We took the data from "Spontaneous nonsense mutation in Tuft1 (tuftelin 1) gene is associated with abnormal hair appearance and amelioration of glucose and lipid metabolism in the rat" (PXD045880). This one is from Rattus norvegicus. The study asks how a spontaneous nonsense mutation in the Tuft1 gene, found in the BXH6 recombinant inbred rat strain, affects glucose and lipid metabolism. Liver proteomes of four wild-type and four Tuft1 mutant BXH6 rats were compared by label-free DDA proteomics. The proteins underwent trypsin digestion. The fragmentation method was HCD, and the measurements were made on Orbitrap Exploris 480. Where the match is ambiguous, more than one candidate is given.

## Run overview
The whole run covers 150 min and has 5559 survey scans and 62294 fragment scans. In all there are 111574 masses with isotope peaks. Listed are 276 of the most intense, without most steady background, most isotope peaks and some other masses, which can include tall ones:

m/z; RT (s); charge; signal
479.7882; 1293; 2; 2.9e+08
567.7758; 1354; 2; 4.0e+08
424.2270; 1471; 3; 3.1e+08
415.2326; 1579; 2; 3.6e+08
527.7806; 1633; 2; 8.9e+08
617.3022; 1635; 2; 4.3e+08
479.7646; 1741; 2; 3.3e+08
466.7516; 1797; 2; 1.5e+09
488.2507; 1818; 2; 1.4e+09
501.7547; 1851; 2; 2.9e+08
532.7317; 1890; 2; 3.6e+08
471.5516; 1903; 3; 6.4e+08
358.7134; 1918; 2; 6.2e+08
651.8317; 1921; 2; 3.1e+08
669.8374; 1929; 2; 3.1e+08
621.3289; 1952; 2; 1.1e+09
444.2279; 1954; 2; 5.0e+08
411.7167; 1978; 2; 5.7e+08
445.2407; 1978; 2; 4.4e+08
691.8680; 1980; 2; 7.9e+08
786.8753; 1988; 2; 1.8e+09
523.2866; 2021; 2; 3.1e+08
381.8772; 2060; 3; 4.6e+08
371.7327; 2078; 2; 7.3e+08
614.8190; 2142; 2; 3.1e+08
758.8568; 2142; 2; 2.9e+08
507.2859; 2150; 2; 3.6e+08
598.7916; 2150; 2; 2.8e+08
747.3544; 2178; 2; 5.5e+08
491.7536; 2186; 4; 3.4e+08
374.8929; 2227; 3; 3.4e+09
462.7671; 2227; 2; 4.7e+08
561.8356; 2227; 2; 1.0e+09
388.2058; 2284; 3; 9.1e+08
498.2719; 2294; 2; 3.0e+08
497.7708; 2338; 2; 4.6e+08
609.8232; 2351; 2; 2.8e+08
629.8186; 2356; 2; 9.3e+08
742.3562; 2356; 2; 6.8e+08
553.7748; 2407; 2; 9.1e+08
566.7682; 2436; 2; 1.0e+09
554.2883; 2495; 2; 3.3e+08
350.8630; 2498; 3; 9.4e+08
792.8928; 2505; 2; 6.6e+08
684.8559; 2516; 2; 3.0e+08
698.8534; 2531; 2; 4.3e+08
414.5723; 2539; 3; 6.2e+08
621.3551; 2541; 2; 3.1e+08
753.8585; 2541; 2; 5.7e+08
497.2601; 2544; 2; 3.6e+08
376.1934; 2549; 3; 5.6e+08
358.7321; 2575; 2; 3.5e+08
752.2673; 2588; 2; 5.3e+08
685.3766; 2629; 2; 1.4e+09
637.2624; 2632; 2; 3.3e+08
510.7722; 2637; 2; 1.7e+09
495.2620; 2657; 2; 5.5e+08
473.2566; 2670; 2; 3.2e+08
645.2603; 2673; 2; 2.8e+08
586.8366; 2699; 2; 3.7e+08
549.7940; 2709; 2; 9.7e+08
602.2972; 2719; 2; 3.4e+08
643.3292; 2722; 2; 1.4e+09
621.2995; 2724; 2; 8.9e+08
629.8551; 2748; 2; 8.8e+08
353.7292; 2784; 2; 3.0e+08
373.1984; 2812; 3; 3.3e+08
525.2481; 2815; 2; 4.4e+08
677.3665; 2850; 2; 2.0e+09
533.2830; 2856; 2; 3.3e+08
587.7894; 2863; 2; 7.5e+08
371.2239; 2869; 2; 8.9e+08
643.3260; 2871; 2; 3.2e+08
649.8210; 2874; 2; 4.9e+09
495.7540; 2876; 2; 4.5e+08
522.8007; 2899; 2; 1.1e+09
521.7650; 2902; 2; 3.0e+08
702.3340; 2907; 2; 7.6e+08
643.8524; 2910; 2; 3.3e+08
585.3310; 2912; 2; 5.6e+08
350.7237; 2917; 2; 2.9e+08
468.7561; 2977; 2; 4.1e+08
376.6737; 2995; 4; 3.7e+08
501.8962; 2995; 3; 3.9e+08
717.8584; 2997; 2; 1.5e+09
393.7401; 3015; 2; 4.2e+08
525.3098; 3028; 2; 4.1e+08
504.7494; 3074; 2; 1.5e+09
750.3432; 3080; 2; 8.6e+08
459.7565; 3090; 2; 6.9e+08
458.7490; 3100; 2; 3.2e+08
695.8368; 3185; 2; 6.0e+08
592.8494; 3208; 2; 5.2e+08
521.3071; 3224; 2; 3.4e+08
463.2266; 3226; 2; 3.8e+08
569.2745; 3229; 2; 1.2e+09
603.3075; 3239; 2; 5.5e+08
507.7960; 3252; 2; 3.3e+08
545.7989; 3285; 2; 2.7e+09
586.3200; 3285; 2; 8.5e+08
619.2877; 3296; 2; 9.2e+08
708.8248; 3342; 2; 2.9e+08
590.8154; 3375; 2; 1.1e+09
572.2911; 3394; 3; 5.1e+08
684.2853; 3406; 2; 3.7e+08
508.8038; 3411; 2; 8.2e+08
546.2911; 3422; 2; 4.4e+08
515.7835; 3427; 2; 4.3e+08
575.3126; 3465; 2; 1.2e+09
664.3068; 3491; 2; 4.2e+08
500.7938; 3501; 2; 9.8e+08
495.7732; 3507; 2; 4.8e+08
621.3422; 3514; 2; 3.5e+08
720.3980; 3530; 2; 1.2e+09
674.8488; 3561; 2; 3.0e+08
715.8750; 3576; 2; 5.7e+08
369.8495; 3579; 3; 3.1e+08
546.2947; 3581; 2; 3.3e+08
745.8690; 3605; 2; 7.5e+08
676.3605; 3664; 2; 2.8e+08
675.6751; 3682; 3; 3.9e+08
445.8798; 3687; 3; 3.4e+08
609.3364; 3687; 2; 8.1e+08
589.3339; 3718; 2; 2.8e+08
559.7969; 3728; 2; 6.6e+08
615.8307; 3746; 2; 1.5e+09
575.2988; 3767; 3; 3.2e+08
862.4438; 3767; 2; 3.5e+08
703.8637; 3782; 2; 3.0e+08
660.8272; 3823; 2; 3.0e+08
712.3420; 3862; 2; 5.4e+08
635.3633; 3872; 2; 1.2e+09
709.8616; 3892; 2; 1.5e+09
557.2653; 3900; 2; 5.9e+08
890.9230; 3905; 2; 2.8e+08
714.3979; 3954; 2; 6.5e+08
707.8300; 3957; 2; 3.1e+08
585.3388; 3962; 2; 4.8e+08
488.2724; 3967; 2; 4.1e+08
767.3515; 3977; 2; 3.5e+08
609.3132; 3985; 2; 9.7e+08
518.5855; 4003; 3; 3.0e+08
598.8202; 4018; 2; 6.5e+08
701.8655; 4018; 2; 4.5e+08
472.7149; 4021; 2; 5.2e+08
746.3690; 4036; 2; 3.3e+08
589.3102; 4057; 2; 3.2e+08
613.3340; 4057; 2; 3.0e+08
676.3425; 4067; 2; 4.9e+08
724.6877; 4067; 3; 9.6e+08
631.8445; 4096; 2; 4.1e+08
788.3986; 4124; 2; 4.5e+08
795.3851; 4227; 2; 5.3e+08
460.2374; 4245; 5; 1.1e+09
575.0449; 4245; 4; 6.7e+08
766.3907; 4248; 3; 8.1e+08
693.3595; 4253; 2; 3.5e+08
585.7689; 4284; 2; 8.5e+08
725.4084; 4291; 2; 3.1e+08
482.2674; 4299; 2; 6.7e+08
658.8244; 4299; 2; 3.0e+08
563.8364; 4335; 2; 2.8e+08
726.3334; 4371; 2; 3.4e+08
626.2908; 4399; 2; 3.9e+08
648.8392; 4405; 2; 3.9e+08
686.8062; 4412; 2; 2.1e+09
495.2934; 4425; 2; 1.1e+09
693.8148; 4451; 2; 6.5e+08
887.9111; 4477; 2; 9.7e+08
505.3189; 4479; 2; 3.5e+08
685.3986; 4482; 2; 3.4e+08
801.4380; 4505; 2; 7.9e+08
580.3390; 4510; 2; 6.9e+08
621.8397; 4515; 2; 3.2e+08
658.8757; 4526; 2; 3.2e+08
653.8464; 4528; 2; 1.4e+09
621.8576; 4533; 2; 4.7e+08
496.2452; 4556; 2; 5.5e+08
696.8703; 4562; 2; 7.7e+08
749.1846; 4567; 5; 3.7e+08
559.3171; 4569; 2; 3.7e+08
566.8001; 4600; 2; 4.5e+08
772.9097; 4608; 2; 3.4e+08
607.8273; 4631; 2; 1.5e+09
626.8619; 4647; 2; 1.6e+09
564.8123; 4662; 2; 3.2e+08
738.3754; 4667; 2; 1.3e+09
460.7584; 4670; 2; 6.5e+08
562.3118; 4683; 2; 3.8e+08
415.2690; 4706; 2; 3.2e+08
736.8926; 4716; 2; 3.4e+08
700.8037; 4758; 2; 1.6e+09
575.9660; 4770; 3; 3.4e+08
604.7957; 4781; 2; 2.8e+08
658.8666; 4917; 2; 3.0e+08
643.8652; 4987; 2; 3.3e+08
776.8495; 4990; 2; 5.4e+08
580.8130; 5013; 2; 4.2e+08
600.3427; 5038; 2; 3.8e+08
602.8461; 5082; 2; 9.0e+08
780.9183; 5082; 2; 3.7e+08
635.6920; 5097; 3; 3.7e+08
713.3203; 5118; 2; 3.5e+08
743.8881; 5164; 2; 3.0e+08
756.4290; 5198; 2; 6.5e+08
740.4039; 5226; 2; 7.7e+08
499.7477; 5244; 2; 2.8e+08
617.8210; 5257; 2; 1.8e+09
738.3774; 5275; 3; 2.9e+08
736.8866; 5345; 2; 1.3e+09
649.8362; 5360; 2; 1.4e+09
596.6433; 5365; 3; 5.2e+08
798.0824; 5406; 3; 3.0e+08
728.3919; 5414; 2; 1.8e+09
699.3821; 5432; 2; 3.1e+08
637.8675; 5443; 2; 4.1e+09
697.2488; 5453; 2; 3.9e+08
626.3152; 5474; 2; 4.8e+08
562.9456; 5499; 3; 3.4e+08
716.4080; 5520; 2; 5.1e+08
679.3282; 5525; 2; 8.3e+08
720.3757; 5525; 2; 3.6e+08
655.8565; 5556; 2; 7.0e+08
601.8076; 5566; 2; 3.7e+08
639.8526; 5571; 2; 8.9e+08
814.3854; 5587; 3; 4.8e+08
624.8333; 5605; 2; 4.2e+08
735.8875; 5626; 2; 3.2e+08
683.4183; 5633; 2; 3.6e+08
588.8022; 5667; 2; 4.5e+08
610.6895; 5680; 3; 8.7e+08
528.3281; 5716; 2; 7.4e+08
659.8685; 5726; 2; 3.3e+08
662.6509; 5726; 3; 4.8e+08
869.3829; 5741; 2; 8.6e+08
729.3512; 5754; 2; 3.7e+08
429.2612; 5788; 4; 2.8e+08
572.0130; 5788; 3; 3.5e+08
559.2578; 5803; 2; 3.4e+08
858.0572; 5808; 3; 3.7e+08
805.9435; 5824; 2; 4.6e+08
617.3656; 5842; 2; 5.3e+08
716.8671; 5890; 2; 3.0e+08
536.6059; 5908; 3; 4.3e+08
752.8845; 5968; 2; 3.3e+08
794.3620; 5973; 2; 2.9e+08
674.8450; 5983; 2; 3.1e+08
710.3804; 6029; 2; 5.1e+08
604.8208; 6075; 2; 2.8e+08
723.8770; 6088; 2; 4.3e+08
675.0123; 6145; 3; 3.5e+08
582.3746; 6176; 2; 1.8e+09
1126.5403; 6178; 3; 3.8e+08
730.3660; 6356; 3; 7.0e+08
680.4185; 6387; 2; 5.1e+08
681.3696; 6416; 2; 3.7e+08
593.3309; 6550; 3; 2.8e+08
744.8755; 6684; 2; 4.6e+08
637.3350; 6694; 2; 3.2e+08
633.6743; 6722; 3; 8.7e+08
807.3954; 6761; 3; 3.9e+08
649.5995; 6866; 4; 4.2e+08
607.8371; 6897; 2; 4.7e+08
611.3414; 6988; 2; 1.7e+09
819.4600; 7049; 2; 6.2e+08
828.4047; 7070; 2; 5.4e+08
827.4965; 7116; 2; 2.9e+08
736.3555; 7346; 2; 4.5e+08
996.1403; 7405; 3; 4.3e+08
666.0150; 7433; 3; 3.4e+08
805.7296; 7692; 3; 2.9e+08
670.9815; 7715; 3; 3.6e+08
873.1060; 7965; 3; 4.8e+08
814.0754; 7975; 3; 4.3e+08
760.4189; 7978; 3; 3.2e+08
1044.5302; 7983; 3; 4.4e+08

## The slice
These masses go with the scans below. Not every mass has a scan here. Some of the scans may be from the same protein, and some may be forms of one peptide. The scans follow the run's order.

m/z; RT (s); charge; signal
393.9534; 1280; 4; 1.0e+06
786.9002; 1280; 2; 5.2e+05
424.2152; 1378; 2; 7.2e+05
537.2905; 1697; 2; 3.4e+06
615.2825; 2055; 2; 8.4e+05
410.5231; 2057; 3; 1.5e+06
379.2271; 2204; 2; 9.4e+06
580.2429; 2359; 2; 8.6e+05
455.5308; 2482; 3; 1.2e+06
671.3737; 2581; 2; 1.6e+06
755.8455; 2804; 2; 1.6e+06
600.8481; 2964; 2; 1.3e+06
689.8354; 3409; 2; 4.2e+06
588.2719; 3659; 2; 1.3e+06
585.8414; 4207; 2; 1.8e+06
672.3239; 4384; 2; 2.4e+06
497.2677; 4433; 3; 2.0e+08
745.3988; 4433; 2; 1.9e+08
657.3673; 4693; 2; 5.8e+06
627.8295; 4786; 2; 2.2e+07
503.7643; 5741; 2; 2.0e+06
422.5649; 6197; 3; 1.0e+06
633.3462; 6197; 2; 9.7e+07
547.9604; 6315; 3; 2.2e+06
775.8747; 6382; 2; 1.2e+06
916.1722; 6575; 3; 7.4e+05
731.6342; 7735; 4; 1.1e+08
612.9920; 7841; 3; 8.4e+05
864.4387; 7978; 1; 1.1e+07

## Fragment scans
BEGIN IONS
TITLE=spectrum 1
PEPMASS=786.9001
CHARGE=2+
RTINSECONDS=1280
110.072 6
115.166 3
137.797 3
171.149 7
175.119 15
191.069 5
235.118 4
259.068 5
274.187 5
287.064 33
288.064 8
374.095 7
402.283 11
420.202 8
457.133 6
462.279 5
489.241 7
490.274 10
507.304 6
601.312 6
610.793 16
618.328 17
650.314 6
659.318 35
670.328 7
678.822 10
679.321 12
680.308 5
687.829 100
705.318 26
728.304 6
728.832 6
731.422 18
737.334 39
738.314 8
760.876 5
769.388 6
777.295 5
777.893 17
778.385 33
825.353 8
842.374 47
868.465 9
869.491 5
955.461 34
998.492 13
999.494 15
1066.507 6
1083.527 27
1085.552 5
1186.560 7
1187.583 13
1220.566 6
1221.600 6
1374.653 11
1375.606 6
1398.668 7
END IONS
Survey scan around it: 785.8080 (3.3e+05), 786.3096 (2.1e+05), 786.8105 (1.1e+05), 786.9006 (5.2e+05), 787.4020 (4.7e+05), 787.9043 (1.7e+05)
Interpreted peaks:
175.119,y1
489.241,y4
705.318,y6
842.374,y7
955.461,y8
1083.527,y9
1220.566,y10
610.793,y10(2+)
659.318,y11(2+)
1374.653,y12
687.829,y12(2+)
490.274,b5
618.328,b6
731.422,b7
868.465,b8
1398.668,b13
825.353,y7-NH3
650.314,y11-H2O(2+)
678.822,y12-H2O(2+)
679.321,y12-NH3(2+)
601.312,b6-NH3
171.149,a2
462.279,a5
777.893,precursor-H2O(2+)
778.385,precursor-NH3(2+)
235.118,int. PH
420.202,int. GPHQ
110.072,immonium H
Proposed peptide: VVGPHQLHSEANER
Match confidence: firm
Protein: Uncharacterized protein RGD1309188_predicted (Timm29, A6JNT6)

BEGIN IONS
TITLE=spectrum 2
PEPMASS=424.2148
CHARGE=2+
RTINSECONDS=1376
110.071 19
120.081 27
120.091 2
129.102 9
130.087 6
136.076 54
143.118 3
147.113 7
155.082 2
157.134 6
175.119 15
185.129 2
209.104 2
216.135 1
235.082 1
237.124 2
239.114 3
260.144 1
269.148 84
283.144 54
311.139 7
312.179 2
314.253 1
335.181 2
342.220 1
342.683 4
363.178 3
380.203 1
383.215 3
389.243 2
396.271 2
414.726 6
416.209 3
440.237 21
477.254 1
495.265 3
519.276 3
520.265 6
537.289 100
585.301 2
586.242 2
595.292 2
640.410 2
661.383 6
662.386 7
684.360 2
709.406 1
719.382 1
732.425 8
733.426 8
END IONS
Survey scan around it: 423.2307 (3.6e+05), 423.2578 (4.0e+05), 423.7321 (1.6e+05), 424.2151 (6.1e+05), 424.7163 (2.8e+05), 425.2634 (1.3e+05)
Interpreted peaks:
175.119,y1
312.179,y2
383.215,y3
440.237,y4
537.289,y5
269.148,y5(2+)
684.360,y6
342.683,y6(2+)
311.139,b2
520.265,y5-NH3
283.144,a2
155.082,int. PG
209.104,int. AH
363.178,int. PGAH
110.071,immonium H
120.081,immonium F
136.076,immonium Y
Proposed peptide: YFPGAHR
Match confidence: firm
Protein: Cytochrome P450 2B1 (Cyp2b1, P00176) (or a close relative)

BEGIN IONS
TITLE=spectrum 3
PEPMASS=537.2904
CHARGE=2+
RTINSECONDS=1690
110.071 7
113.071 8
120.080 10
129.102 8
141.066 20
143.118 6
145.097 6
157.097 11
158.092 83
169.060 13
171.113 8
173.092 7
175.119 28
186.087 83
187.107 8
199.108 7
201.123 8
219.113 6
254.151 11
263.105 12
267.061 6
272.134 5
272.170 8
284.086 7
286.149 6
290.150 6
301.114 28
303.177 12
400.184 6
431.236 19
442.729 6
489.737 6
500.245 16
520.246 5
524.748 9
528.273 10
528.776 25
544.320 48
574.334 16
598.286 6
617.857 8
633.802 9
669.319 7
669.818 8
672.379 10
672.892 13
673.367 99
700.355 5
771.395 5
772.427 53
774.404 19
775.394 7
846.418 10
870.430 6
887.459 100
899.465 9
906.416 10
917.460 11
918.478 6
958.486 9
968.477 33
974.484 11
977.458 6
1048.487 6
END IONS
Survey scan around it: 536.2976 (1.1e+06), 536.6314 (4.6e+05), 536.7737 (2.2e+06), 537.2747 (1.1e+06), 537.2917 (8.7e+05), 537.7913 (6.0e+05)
Interpreted peaks:
175.119,y1
303.177,y2
574.334,y5
917.460,y8
272.134,b2
500.245,b4
700.355,b6
771.395,b7
899.465,b8
158.092,y1-NH3
286.149,y2-NH3
528.273,precursor-H2O(2+)
528.776,precursor-NH3(2+)
Proposed peptide: RDIDSLAQR
Match confidence: firm
Protein: Protein ERGIC-53 (Lman1, Q62902)
Probable co-eluting peptide: NADVELQQR/2 at m/z 536.77, with b2 186.087, b3 301.114, b4 400.184, y3 431.236, y4 544.320, y6 772.427, y7 887.459

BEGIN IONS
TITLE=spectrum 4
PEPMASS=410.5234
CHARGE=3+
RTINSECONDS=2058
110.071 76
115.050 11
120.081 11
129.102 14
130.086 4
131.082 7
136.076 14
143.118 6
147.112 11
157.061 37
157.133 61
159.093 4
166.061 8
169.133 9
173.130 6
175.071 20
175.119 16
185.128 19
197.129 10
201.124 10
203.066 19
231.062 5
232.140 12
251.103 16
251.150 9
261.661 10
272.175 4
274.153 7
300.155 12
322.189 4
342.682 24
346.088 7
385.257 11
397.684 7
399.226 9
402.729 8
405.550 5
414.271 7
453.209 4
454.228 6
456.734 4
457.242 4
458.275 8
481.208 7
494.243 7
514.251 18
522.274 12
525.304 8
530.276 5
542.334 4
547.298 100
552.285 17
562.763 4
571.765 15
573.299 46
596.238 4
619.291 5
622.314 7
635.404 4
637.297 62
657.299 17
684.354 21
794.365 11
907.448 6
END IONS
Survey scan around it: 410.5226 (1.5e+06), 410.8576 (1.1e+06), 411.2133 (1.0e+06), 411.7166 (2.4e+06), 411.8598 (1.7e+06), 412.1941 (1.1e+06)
Interpreted peaks:
175.119,y1
322.189,y2
547.298,y4
274.153,y4(2+)
684.354,y5
342.682,y5(2+)
399.226,y6(2+)
456.734,y7(2+)
514.251,y8(2+)
571.765,y9(2+)
203.066,b2
530.276,y4-NH3
562.763,y9-H2O(2+)
175.071,a2
346.088,int. DDD
110.071,immonium H
120.081,immonium F
Proposed peptide: SDDDIHPQFR
Match confidence: firm
Protein: Protein N-terminal glutamine amidohydrolase (Ntaq1, Q5BJV9)

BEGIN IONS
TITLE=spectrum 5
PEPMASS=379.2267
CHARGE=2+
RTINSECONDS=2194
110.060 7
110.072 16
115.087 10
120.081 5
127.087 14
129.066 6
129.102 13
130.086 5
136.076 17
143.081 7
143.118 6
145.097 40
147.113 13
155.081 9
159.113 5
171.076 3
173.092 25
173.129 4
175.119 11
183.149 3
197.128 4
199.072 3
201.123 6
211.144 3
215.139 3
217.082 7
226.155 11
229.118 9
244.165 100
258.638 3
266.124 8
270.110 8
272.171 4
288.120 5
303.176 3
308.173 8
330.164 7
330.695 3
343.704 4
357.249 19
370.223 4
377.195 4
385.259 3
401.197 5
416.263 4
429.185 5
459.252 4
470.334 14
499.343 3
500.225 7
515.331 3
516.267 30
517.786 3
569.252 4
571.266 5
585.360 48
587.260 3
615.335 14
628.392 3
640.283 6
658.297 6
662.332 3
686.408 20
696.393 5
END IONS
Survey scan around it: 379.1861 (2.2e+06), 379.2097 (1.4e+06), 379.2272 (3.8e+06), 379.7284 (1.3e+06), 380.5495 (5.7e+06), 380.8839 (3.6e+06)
Interpreted peaks:
147.113,y1
244.165,y2
357.249,y3
470.334,y4
585.360,y5
686.408,y6
343.704,y6(2+)
173.092,b2
288.120,b3
129.102,y1-H2O
130.086,y1-NH3
226.155,y2-H2O
155.081,b2-H2O
270.110,b3-H2O
145.097,a2
370.223,precursor-H2O(2+)
183.149,int. LP-CO
199.072,int. TD-H2O
201.123,int. DI-CO
211.144,int. LP
217.082,int. TD
229.118,int. DI
330.164,int. TDI
Proposed peptide: ATDILPK
Match confidence: firm
Protein: Heat shock protein 75 kDa, mitochondrial (Trap1, Q5XHZ0)

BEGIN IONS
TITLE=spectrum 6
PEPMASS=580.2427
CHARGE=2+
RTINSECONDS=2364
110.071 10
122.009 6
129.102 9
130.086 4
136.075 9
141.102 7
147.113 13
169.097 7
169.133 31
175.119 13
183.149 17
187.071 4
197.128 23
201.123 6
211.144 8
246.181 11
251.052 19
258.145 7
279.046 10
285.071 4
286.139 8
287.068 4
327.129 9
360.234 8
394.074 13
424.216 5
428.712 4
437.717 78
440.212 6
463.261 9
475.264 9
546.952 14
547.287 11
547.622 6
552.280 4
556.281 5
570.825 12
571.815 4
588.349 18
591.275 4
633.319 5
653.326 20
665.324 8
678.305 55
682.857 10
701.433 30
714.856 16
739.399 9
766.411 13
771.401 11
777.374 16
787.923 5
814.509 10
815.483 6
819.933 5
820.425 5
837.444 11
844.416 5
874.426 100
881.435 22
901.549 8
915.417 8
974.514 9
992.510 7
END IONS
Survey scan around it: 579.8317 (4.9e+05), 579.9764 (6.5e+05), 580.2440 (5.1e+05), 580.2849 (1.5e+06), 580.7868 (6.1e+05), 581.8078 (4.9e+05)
Interpreted peaks:
147.113,y1
424.216,y3
552.280,y4
653.326,y5
766.411,y6
881.435,y7
279.046,b2
394.074,b3
129.102,y1-H2O
130.086,y1-NH3
122.009,a1
251.052,a2
136.075,immonium Y
Proposed peptide: C[+45.9877]EDITQNYK
Match confidence: firm
Protein: Protein 4.2 (Epb42, A6HPL9)
Probable co-eluting peptide: DGIPVSSEAER/2 at m/z 580.28, with y1 175.119, b3 286.139, y5 591.275, y6 678.305, y7 777.374, y8 874.426

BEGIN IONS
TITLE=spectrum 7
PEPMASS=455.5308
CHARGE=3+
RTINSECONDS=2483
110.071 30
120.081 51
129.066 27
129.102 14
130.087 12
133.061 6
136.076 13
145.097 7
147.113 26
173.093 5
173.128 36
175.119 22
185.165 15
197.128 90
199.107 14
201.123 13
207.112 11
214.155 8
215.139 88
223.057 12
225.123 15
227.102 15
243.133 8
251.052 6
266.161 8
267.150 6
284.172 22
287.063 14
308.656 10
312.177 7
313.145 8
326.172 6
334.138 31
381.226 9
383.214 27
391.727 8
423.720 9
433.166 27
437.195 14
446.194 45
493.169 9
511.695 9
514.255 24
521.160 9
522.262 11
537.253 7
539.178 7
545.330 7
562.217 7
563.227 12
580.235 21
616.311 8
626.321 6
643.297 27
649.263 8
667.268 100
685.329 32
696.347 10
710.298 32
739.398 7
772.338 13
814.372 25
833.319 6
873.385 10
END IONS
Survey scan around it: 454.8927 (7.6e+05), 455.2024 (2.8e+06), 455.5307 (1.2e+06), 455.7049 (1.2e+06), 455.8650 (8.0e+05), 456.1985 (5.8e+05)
Interpreted peaks:
175.119,y1
312.177,y2
383.214,y3
514.255,y4
643.297,y5
772.338,y6
873.385,y7
437.195,y7(2+)
511.695,y8(2+)
562.217,y9(2+)
313.145,y5-H2O(2+)
225.123,b2-NH3
326.172,b3-NH3
833.319,b7-H2O
214.155,a2
110.071,immonium H
Proposed peptide: QLTC[+45.9877]TEEMAHR
Match confidence: firm
Protein: Na(+)/H(+) exchange regulatory cofactor NHE-RF2 (Nherf2, Q920G2)

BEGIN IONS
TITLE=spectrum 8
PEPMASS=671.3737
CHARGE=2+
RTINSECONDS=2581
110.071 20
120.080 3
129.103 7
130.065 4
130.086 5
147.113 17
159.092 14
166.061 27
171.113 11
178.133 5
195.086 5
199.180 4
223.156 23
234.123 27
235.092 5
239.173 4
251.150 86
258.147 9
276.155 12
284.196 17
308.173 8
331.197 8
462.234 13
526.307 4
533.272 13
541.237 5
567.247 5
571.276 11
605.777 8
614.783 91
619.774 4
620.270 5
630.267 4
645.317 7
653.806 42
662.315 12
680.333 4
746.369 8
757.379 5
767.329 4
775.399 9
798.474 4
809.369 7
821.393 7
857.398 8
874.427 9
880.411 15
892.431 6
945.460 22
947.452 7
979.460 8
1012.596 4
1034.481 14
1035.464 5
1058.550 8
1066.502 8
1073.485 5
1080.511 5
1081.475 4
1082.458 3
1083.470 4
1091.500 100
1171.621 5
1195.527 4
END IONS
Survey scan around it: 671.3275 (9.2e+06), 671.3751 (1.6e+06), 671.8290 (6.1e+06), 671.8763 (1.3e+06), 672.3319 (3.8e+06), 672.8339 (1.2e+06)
Interpreted peaks:
147.113,y1
331.197,y3
645.317,y6
746.369,y7
874.427,y8
945.460,y9
1058.550,y10
1171.621,y11
171.113,b2
284.196,b3
129.103,y1-H2O
130.086,y1-NH3
571.276,y5-NH3
857.398,y8-NH3
Proposed peptide: VALIAQTGEQPSK
Match confidence: firm
Protein: Protein 4.2 (Epb42, A6HPL9)
Probable co-eluting peptide: LHGSGDLEAWEK/2 at m/z 671.33, with b2 251.150, y2 276.155, b3 308.173, y3 462.234, y4 533.272, b6 567.247, y5 662.315, b7 680.333, y6 775.399, b9 880.411, y8 947.452, y9 1034.481, y10 1091.500

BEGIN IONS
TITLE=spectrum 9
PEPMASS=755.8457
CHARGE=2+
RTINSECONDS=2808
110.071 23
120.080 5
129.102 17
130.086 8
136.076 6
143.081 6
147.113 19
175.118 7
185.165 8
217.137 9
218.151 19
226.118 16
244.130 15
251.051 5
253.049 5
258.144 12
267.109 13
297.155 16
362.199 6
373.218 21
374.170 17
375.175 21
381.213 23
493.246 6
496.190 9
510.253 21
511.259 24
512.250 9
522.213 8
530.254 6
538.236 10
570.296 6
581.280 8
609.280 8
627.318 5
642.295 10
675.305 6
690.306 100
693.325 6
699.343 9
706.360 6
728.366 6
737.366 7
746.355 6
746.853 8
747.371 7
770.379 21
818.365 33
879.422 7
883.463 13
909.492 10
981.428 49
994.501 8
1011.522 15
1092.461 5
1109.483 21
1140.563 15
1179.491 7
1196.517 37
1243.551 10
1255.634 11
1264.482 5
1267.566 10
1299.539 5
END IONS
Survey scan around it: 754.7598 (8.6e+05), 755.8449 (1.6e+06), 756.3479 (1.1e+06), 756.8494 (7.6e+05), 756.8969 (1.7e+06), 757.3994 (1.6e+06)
Interpreted peaks:
175.118,y1
373.218,y3
522.213,y4
690.306,y6
818.365,y7
981.428,y8
1109.483,y9
1196.517,y10
1267.566,y11
143.081,b2
244.130,b3
530.254,b6
693.325,b7
1092.461,y9-NH3
1179.491,y10-NH3
226.118,b3-H2O
297.155,b4-H2O
512.250,b6-H2O
675.305,b7-H2O
136.076,immonium Y
Proposed peptide: AATASQYQPAC[+45.9877]PTR
Match confidence: firm
Protein: Protein N-terminal glutamine amidohydrolase (Ntaq1, Q5BJV9)

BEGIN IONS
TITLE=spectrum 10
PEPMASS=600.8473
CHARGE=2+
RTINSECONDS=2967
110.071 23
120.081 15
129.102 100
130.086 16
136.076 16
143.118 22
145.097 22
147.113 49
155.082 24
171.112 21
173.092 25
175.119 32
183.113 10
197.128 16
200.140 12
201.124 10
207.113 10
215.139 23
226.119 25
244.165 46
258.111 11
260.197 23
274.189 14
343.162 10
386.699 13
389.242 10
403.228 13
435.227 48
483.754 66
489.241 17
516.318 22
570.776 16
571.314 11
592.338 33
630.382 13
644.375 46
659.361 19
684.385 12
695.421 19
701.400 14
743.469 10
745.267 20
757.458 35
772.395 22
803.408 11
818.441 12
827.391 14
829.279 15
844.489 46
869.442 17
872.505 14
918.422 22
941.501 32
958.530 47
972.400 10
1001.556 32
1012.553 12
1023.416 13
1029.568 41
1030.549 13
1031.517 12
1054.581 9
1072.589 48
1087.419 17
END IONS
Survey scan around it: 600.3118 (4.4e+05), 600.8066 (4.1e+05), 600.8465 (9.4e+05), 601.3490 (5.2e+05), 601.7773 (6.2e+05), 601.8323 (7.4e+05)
Interpreted peaks:
147.113,y1
260.197,y2
389.242,y3
630.382,y5
743.469,y6
872.505,y7
1001.556,y8
1072.589,y9
200.140,b2
571.314,b5
684.385,b6
941.501,b8
1054.581,b9
129.102,y1-H2O
130.086,y1-NH3
183.113,b2-NH3
592.338,precursor-NH3(2+)
Proposed peptide: KAEELLQELK
Match confidence: firm
Protein: Protein tyrosine phosphatase, receptor-type, F interacting protein, binding protein 2, isoform CRA_e (Ppfibp2, A6I7S0)
Probable co-eluting peptide: ATANSLQLEVR/2 at m/z 601.33, with b2 173.092, y1 175.119, y2 274.189, y3 403.228, y4 516.318, y5 644.375, y6 757.458, y7 844.489, y8 958.530, y9 1029.568

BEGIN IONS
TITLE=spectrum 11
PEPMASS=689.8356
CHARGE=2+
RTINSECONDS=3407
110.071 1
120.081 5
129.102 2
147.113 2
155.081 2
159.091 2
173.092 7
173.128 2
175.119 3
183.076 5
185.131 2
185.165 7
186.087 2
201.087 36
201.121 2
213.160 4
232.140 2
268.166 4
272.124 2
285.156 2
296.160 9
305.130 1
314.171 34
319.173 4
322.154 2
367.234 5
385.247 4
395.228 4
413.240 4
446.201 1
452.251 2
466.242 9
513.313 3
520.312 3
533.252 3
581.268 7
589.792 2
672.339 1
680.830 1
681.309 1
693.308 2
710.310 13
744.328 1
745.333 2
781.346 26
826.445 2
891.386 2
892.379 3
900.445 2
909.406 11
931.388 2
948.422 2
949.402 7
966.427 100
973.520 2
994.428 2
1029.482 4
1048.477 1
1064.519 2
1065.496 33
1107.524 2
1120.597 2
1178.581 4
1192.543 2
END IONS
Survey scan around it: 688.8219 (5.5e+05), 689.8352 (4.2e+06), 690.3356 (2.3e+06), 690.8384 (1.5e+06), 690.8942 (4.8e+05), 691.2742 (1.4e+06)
Interpreted peaks:
175.119,y1
232.140,y2
319.173,y3
466.242,y4
581.268,y5
710.310,y6
781.346,y7
909.406,y8
966.427,y9
1065.496,y10
533.252,y10(2+)
1178.581,y11
589.792,y11(2+)
201.087,b2
314.171,b3
413.240,b4
892.379,y8-NH3
446.201,y8-H2O(2+)
948.422,y9-H2O
949.402,y9-NH3
1048.477,y10-NH3
183.076,b2-H2O
296.160,b3-H2O
395.228,b4-H2O
452.251,b5-H2O
173.092,a2
385.247,a4
680.830,precursor-H2O(2+)
185.165,int. LV-CO
186.087,int. GQ
213.160,int. LV
285.156,int. VGQ
120.081,immonium F
Proposed peptide: EALVGQAEDFSGR
Match confidence: firm
Protein: Cytochrome P450 2B1 (Cyp2b1, P00176) (or a close relative)

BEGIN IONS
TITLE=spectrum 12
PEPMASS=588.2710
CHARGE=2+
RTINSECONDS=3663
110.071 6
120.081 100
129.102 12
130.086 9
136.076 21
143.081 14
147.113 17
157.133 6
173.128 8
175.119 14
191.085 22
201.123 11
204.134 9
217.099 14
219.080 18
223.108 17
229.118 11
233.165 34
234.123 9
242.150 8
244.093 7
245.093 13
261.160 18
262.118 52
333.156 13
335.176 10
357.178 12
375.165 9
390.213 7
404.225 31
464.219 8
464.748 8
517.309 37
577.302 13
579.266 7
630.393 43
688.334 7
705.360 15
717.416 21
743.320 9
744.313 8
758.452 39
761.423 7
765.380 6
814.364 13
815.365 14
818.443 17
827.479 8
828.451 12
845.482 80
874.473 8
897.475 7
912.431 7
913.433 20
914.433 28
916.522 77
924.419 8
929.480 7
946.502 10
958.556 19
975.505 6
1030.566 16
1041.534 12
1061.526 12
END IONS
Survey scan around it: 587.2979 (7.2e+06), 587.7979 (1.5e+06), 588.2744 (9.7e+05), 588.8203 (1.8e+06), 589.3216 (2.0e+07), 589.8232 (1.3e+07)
Interpreted peaks:
147.113,y1
204.134,y2
390.213,y3
765.380,y6
129.102,y1-H2O
130.086,y1-NH3
579.266,precursor-H2O(2+)
110.071,immonium H
Proposed peptide: TDGHC[+45.9877]LIWGK
Match confidence: good
Protein: 7-dehydrocholesterol reductase (Dhcr7, Q9Z2Z8)

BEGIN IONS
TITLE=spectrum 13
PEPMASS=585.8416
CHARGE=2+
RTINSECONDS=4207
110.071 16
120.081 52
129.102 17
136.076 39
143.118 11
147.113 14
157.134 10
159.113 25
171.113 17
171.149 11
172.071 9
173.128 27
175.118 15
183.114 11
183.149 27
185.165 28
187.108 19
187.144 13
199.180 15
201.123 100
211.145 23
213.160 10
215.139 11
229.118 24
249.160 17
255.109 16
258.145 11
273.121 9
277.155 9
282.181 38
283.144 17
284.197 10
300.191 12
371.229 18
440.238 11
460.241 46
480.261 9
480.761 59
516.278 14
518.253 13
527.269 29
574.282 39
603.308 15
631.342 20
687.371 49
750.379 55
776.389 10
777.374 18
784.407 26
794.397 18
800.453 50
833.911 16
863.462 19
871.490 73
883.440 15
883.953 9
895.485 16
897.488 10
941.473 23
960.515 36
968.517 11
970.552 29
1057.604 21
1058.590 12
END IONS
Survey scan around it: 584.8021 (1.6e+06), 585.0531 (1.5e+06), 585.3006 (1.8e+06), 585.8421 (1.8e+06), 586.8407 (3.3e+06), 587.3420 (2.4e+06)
Interpreted peaks:
147.113,y1
460.241,y4
574.282,y5
687.371,y6
800.453,y7
871.490,y8
970.552,y9
1057.604,y10
201.123,b2
300.191,b3
371.229,b4
129.102,y1-H2O
183.114,b2-H2O
282.181,b3-H2O
173.128,a2
258.145,int. SVA
284.197,int. VAL
Proposed peptide: LSVALINPTDK
Match confidence: firm
Protein: Protein 4.2 (Epb42, A6HPL9)

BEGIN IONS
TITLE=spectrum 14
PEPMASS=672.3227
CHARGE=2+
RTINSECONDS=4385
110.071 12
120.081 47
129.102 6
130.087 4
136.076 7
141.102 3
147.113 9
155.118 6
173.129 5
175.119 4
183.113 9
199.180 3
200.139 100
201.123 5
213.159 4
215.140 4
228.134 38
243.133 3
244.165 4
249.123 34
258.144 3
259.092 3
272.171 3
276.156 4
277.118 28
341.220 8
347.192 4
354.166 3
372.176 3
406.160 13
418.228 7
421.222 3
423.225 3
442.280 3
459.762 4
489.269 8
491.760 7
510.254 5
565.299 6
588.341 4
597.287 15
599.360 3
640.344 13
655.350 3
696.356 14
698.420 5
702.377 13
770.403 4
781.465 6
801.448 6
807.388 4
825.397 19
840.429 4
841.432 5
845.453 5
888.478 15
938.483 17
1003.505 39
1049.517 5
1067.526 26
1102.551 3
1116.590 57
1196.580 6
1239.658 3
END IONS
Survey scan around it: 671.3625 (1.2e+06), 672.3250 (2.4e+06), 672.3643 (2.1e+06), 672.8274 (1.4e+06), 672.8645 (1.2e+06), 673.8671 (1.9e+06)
Interpreted peaks:
147.113,y1
276.156,y2
423.225,y3
510.254,y4
597.287,y5
696.356,y6
825.397,y7
938.483,y8
1067.526,y9
277.118,b2
406.160,b3
129.102,y1-H2O
130.087,y1-NH3
258.144,y2-H2O
807.388,y7-H2O
1049.517,y9-H2O
249.123,a2
354.166,int. EEL-H2O
372.176,int. EEL
120.081,immonium F
Proposed peptide: FEELEVSSFEK
Match confidence: firm
Protein: 3-dehydrosphinganine reductase (Kdsr, A0A8I6AMK1)
Probable co-eluting peptide: NILDSVNVAAAEK/2 at m/z 672.36, with b2 228.134, b3 341.220, y3 347.192, y4 418.228, y5 489.269, y7 702.377, y8 801.448, y9 888.478, y10 1003.505, y11 1116.590

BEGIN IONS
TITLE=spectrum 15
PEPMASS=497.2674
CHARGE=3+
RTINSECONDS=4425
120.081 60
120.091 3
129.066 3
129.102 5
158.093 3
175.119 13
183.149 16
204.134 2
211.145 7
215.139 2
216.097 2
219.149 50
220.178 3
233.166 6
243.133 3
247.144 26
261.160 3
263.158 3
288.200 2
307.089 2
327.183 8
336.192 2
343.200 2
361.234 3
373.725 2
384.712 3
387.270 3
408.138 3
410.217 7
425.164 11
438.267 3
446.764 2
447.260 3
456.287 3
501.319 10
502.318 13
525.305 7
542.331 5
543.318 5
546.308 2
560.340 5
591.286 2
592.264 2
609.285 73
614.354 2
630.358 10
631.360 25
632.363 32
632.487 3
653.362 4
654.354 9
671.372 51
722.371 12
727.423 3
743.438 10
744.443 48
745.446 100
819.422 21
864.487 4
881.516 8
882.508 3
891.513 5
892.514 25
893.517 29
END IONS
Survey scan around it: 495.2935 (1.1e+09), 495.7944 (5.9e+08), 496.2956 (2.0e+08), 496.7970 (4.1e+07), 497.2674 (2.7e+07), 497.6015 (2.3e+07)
Interpreted peaks:
175.119,y1
425.164,y3
609.285,y5
722.371,y6
819.422,y7
410.217,y7(2+)
343.200,b3
456.287,b4
543.318,b5
671.372,b6
336.192,b6(2+)
384.712,b7(2+)
881.516,b8
158.093,y1-NH3
307.089,y2-NH3
408.138,y3-NH3
591.286,y5-H2O
592.264,y5-NH3
211.145,b2-NH3
438.267,b4-H2O
525.305,b5-H2O
263.158,b5-H2O(2+)
653.362,b6-H2O
654.354,b6-NH3
327.183,b6-H2O(2+)
864.487,b8-NH3
Proposed peptide: KVDLSQPLIATC[+45.9877]R
Match confidence: firm
Protein: Thiosulfate sulfurtransferase (Tst, P24329)

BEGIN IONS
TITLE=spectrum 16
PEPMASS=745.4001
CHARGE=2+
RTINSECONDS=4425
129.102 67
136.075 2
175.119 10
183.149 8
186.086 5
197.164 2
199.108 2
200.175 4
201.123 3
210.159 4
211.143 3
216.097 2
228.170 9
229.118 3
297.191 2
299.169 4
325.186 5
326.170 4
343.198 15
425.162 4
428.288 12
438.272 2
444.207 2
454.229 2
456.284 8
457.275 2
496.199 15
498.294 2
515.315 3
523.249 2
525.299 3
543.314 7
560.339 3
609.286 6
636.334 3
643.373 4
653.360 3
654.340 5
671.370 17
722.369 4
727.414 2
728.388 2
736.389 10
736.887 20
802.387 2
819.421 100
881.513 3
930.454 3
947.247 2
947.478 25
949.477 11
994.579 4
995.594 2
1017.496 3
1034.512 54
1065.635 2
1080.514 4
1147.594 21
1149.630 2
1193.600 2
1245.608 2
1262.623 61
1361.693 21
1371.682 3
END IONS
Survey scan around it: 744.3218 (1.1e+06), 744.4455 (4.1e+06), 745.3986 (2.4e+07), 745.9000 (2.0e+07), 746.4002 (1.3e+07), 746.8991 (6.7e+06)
Same neutral mass as scan 15, at another charge and at about the same time. Shared peaks include that scan's b5, b6, b8, y1, y3, y5, y6 and y7.
Interpreted peaks:
175.119,y1
425.162,y3
496.199,y4
609.286,y5
722.369,y6
819.421,y7
947.478,y8
1034.512,y9
1147.594,y10
1262.623,y11
1361.693,y12
228.170,b2
343.198,b3
456.284,b4
543.314,b5
671.370,b6
881.513,b8
1065.635,b10
802.387,y7-NH3
930.454,y8-NH3
1017.496,y9-NH3
1245.608,y11-NH3
210.159,b2-H2O
211.143,b2-NH3
325.186,b3-H2O
326.170,b3-NH3
438.272,b4-H2O
525.299,b5-H2O
653.360,b6-H2O
654.340,b6-NH3
200.175,a2
428.288,a4
515.315,a5
643.373,a6
736.389,precursor-H2O(2+)
736.887,precursor-NH3(2+)
201.123,int. LS
216.097,int. SQ
229.118,int. DL
444.207,int. DLSQ
Proposed peptide: KVDLSQPLIATC[+45.9877]R
Match confidence: firm
Protein: Thiosulfate sulfurtransferase (Tst, P24329)
Probable co-eluting peptide: GQILMPNIGYGSNK/2 at m/z 746.39, with b2 186.086, b3 299.169, y9 949.477, y10 1080.514, y11 1193.600

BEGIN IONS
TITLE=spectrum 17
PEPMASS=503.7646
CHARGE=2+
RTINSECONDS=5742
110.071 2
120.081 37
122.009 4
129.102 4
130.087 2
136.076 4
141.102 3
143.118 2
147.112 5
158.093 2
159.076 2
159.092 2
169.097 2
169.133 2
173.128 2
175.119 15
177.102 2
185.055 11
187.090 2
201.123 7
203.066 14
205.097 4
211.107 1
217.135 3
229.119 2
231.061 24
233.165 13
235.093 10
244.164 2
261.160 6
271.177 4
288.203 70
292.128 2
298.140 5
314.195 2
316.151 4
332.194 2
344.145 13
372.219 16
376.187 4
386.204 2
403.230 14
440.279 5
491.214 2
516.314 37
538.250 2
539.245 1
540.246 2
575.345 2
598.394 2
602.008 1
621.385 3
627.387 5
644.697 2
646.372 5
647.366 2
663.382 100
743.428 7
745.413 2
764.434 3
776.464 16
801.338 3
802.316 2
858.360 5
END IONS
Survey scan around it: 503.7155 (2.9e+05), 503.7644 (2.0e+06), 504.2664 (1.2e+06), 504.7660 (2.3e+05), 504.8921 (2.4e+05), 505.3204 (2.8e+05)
Interpreted peaks:
175.119,y1
288.203,y2
403.230,y3
516.314,y4
663.382,y5
332.194,y5(2+)
776.464,y6
231.061,b2
344.145,b3
491.214,b4
158.093,y1-NH3
271.177,y2-NH3
386.204,y3-NH3
203.066,a2
316.151,a3
201.123,int. DI-CO
229.119,int. DI
233.165,int. IF-CO
261.160,int. IF
376.187,int. DIF
120.081,immonium F
Proposed peptide: DDIFLDLR
Match confidence: firm
Protein: Mpv17 transgene, kidney disease mutant-like (Predicted), isoform CRA_b (Mpv17l, A6K4F3)

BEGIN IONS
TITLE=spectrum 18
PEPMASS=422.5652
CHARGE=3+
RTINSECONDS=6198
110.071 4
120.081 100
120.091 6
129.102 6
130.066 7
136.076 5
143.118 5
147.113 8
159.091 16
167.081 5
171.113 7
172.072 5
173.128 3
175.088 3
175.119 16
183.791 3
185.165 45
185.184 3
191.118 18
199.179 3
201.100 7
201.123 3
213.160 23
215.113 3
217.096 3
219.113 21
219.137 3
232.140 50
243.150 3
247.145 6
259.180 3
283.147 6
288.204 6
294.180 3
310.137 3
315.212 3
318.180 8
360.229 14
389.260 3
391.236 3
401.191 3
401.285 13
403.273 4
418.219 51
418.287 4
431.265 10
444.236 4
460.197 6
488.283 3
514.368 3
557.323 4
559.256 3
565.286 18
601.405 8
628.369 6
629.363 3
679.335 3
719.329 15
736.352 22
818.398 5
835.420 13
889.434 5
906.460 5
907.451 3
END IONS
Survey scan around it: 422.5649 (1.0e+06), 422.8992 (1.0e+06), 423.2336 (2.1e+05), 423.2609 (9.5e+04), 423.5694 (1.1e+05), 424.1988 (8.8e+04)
Interpreted peaks:
175.119,y1
232.140,y2
418.219,y3
565.286,y4
283.147,y4(2+)
679.335,y5
736.352,y6
835.420,y7
906.460,y8
213.160,b2
360.229,b3
431.265,b4
215.113,y2-NH3
401.191,y3-NH3
201.100,y3-NH3(2+)
719.329,y6-NH3
818.398,y7-NH3
889.434,y8-NH3
185.165,a2
403.273,a4
143.118,int. AV-CO
171.113,int. AV
172.072,int. GN
191.118,int. FA-CO
219.113,int. FA
247.145,int. VF
318.180,int. VFA
120.081,immonium F
159.091,immonium W
Proposed peptide: IVFAVGNFWGR
Match confidence: firm
Protein: Ornithine aminotransferase, mitochondrial (Oat, P04182)

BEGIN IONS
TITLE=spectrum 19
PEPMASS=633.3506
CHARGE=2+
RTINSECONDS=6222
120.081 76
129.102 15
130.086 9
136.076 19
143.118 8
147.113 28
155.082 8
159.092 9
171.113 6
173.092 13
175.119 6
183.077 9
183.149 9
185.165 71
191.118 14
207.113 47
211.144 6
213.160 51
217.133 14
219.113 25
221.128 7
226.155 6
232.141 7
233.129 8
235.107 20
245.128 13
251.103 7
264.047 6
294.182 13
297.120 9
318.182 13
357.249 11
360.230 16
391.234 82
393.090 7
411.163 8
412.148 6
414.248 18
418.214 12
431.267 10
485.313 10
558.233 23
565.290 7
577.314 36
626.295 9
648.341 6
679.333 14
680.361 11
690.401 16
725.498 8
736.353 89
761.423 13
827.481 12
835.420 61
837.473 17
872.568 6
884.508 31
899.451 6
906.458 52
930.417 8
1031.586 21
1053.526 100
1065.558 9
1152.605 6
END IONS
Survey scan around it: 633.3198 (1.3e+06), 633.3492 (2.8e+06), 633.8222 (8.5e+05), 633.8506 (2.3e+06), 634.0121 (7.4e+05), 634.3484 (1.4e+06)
The same neutral mass as scan 18, in a different charge state and at about the same time. Recurring here: that scan's b4, y1, y2, y4, y5, y6, y7 and y8.
Interpreted peaks:
175.119,y1
232.141,y2
565.290,y4
679.333,y5
736.353,y6
835.420,y7
906.458,y8
1053.526,y9
1152.605,y10
213.160,b2
360.230,b3
431.267,b4
185.165,a2
143.118,int. AV-CO
171.113,int. AV
191.118,int. FA-CO
219.113,int. FA
318.182,int. VFA
120.081,immonium F
159.092,immonium W
Proposed peptide: IVFAVGNFWGR
Match confidence: good
Protein: Ornithine aminotransferase, mitochondrial (Oat, P04182)

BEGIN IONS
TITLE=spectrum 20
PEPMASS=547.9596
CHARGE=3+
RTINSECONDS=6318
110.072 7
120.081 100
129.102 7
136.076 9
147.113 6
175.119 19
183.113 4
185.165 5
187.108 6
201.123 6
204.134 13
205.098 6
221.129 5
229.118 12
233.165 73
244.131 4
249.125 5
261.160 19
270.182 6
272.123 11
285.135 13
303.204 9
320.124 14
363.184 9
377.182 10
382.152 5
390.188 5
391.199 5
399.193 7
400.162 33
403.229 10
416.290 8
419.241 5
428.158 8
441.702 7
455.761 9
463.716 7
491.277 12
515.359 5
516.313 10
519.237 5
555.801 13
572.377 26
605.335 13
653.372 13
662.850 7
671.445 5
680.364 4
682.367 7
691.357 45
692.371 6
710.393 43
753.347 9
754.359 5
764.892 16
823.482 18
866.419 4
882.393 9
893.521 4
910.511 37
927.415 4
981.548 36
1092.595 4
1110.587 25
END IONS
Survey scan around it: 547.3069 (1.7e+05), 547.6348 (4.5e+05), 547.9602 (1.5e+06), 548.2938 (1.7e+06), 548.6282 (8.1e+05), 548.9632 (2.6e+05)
Interpreted peaks:
175.119,y1
403.229,y3
516.313,y4
653.372,y5
710.393,y6
823.482,y7
910.511,y8
455.761,y8(2+)
981.548,y9
491.277,y9(2+)
1110.587,y10
555.801,y10(2+)
605.335,y11(2+)
662.850,y12(2+)
691.357,y13(2+)
764.892,y14(2+)
261.160,b2
233.165,a2
183.113,int. SL-H2O
201.123,int. SL
205.098,int. FG
229.118,int. VE
272.123,int. GDV
320.124,int. FGD
110.072,immonium H
120.081,immonium F
Proposed peptide: LFGDVEASLGHLLDR
Match confidence: firm
Protein: Conserved oligomeric Golgi complex subunit 8 (Cog8, A6IYY8)

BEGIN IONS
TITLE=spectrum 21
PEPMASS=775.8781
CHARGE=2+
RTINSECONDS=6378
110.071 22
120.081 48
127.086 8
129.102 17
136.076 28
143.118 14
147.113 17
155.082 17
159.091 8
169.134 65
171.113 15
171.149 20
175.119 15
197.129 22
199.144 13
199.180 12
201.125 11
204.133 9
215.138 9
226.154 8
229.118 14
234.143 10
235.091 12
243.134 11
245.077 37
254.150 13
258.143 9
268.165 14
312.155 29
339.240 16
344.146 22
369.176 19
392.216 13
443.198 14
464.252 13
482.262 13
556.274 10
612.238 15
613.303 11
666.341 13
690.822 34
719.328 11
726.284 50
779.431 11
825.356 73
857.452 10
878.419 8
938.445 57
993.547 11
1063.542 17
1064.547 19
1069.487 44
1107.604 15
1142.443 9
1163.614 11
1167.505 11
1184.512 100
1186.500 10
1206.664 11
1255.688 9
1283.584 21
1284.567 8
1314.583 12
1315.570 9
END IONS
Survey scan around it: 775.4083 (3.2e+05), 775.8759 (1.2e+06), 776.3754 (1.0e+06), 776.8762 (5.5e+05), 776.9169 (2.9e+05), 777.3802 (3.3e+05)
Interpreted peaks:
147.113,y1
234.143,y2
392.216,y4
612.238,y6
726.284,y7
825.356,y8
938.445,y9
1069.487,y10
1184.512,y11
1283.584,y12
690.822,y13(2+)
719.328,y14(2+)
171.113,b2
268.165,b3
482.262,b5
613.303,b6
129.102,y1-H2O
464.252,b5-H2O
143.118,a2
127.086,int. GP-CO
155.082,int. GP
169.134,int. PV-CO
197.129,int. PV
254.150,int. GPV
312.155,int. PVD
369.176,int. GPVD
443.198,int. PVDM
Proposed peptide: LGPVDMLVNC[+45.9877]AGTSK
Match confidence: firm
Protein: 3-dehydrosphinganine reductase (Kdsr, A0A8I6AMK1)

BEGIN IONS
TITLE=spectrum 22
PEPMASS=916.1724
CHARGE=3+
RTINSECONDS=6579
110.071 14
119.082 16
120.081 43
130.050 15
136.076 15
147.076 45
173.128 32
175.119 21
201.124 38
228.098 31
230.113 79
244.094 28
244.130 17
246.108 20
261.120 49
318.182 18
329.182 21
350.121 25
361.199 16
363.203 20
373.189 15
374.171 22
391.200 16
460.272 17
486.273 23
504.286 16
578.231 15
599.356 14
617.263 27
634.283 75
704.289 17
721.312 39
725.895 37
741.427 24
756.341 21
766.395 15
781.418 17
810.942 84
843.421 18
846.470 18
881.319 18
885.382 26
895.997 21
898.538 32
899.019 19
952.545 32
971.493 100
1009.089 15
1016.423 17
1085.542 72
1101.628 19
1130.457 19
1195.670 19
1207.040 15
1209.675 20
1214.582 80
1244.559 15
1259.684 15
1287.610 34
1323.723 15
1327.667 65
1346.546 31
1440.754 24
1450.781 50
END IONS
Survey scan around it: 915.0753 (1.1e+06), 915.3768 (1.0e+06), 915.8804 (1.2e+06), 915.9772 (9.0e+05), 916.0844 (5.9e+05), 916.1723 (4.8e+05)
Interpreted peaks:
175.119,y1
741.427,y7
1195.670,y11
1450.781,y14
725.895,y14(2+)
846.470,y16(2+)
895.997,y17(2+)
952.545,y18(2+)
1009.089,y19(2+)
1101.628,y21(2+)
1209.675,y23(2+)
230.113,b2
329.182,b3
843.421,b8
781.418,y15-NH3(2+)
110.071,immonium H
120.081,immonium F
Proposed peptide: TQVSEGQILVLQPASGLHFPAVDALR
Match confidence: good
Protein: Sodium-independent sulfate anion transporter (Slc26a11, F1M067)

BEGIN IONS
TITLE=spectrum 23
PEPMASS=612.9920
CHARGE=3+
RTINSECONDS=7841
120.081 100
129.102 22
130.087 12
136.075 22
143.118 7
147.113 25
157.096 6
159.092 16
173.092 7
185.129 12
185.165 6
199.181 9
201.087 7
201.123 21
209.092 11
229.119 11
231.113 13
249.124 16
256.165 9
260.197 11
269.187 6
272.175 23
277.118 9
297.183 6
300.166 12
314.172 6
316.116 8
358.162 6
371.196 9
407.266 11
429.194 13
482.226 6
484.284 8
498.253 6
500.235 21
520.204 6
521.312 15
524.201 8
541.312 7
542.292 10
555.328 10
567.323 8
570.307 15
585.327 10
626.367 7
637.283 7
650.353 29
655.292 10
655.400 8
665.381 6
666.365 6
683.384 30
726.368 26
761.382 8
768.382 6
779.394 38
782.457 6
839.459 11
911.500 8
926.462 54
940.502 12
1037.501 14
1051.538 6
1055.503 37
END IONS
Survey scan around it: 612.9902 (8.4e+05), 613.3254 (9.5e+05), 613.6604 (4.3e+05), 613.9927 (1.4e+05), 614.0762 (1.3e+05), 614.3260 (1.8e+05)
Interpreted peaks:
147.113,y1
260.197,y2
407.266,y3
521.312,y4
650.353,y5
779.394,y6
926.462,y7
1055.503,y8
555.328,b5
626.367,b6
683.384,b7
782.457,b8
911.500,b9
129.102,y1-H2O
130.087,y1-NH3
761.382,y6-H2O
1037.501,y8-H2O
665.381,b7-H2O
272.175,a2
157.096,int. GV
185.129,int. LA
201.123,int. VE-CO
229.119,int. VE
249.124,int. EF-CO
256.165,int. LAA
277.118,int. EF
520.204,int. FEEN
120.081,immonium F
159.092,immonium W
Proposed peptide: WLLAAAGVEFEENFLK
Match confidence: firm
Protein: Glutathione S-transferase alpha-5 (Gsta5, P46418)

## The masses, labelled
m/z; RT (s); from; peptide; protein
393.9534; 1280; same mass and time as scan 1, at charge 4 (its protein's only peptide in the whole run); VVGPHQLHSEANER; Timm29 (rests on one peptide)
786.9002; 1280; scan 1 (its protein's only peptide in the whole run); VVGPHQLHSEANER; Timm29 (rests on one peptide)
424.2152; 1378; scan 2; YFPGAHR; Cyp2b1 (or a close relative)
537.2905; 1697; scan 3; RDIDSLAQR; Lman1
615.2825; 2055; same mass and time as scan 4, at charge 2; SDDDIHPQFR; Ntaq1
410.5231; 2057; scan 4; SDDDIHPQFR; Ntaq1
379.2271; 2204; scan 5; ATDILPK; Trap1
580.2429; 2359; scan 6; C[+45.9877]EDITQNYK; Epb42
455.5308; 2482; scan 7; QLTC[+45.9877]TEEMAHR; Nherf2
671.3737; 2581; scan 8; VALIAQTGEQPSK; Epb42
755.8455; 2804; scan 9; AATASQYQPAC[+45.9877]PTR; Ntaq1
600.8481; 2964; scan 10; KAEELLQELK; Ppfibp2
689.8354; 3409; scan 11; EALVGQAEDFSGR; Cyp2b1 (or a close relative)
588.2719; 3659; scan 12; TDGHC[+45.9877]LIWGK; Dhcr7
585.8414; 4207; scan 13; LSVALINPTDK; Epb42
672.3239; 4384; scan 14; FEELEVSSFEK; Kdsr
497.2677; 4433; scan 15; KVDLSQPLIATC[+45.9877]R; Tst
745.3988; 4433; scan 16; KVDLSQPLIATC[+45.9877]R; Tst
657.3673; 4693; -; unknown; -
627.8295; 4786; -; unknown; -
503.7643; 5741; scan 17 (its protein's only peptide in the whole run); DDIFLDLR; Mpv17l (rests on one peptide)
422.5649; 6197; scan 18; IVFAVGNFWGR; Oat
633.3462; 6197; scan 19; IVFAVGNFWGR; Oat
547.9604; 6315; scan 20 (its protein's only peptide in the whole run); LFGDVEASLGHLLDR; Cog8 (rests on one peptide)
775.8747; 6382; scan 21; LGPVDMLVNC[+45.9877]AGTSK; Kdsr
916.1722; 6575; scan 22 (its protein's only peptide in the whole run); TQVSEGQILVLQPASGLHFPAVDALR; Slc26a11 (rests on one peptide)
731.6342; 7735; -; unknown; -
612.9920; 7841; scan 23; WLLAAAGVEFEENFLK; Gsta5
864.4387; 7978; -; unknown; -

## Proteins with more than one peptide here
- Scans 2 and 11: 2 peptides of Cytochrome P450 2B1 (Cyp2b1, P00176). These scans cover residues 86-98 and 226-232 of its 491 residues. Each could also come from a close relative.
- Scans 4 and 9: 2 peptides of Protein N-terminal glutamine amidohydrolase (Ntaq1, Q5BJV9). These scans cover residues 7-20 and 120-129 of its 207 residues.
- Scans 6, 8 and 13: 3 peptides of Protein 4.2 (Epb42, A6HPL9). These scans cover residues 59-71, 428-436 and 491-501 of its 689 residues.
- Scans 14 and 21: 2 peptides of 3-dehydrosphinganine reductase (Kdsr, A0A8I6AMK1). These scans cover residues 112-126 and 130-140 of its 367 residues.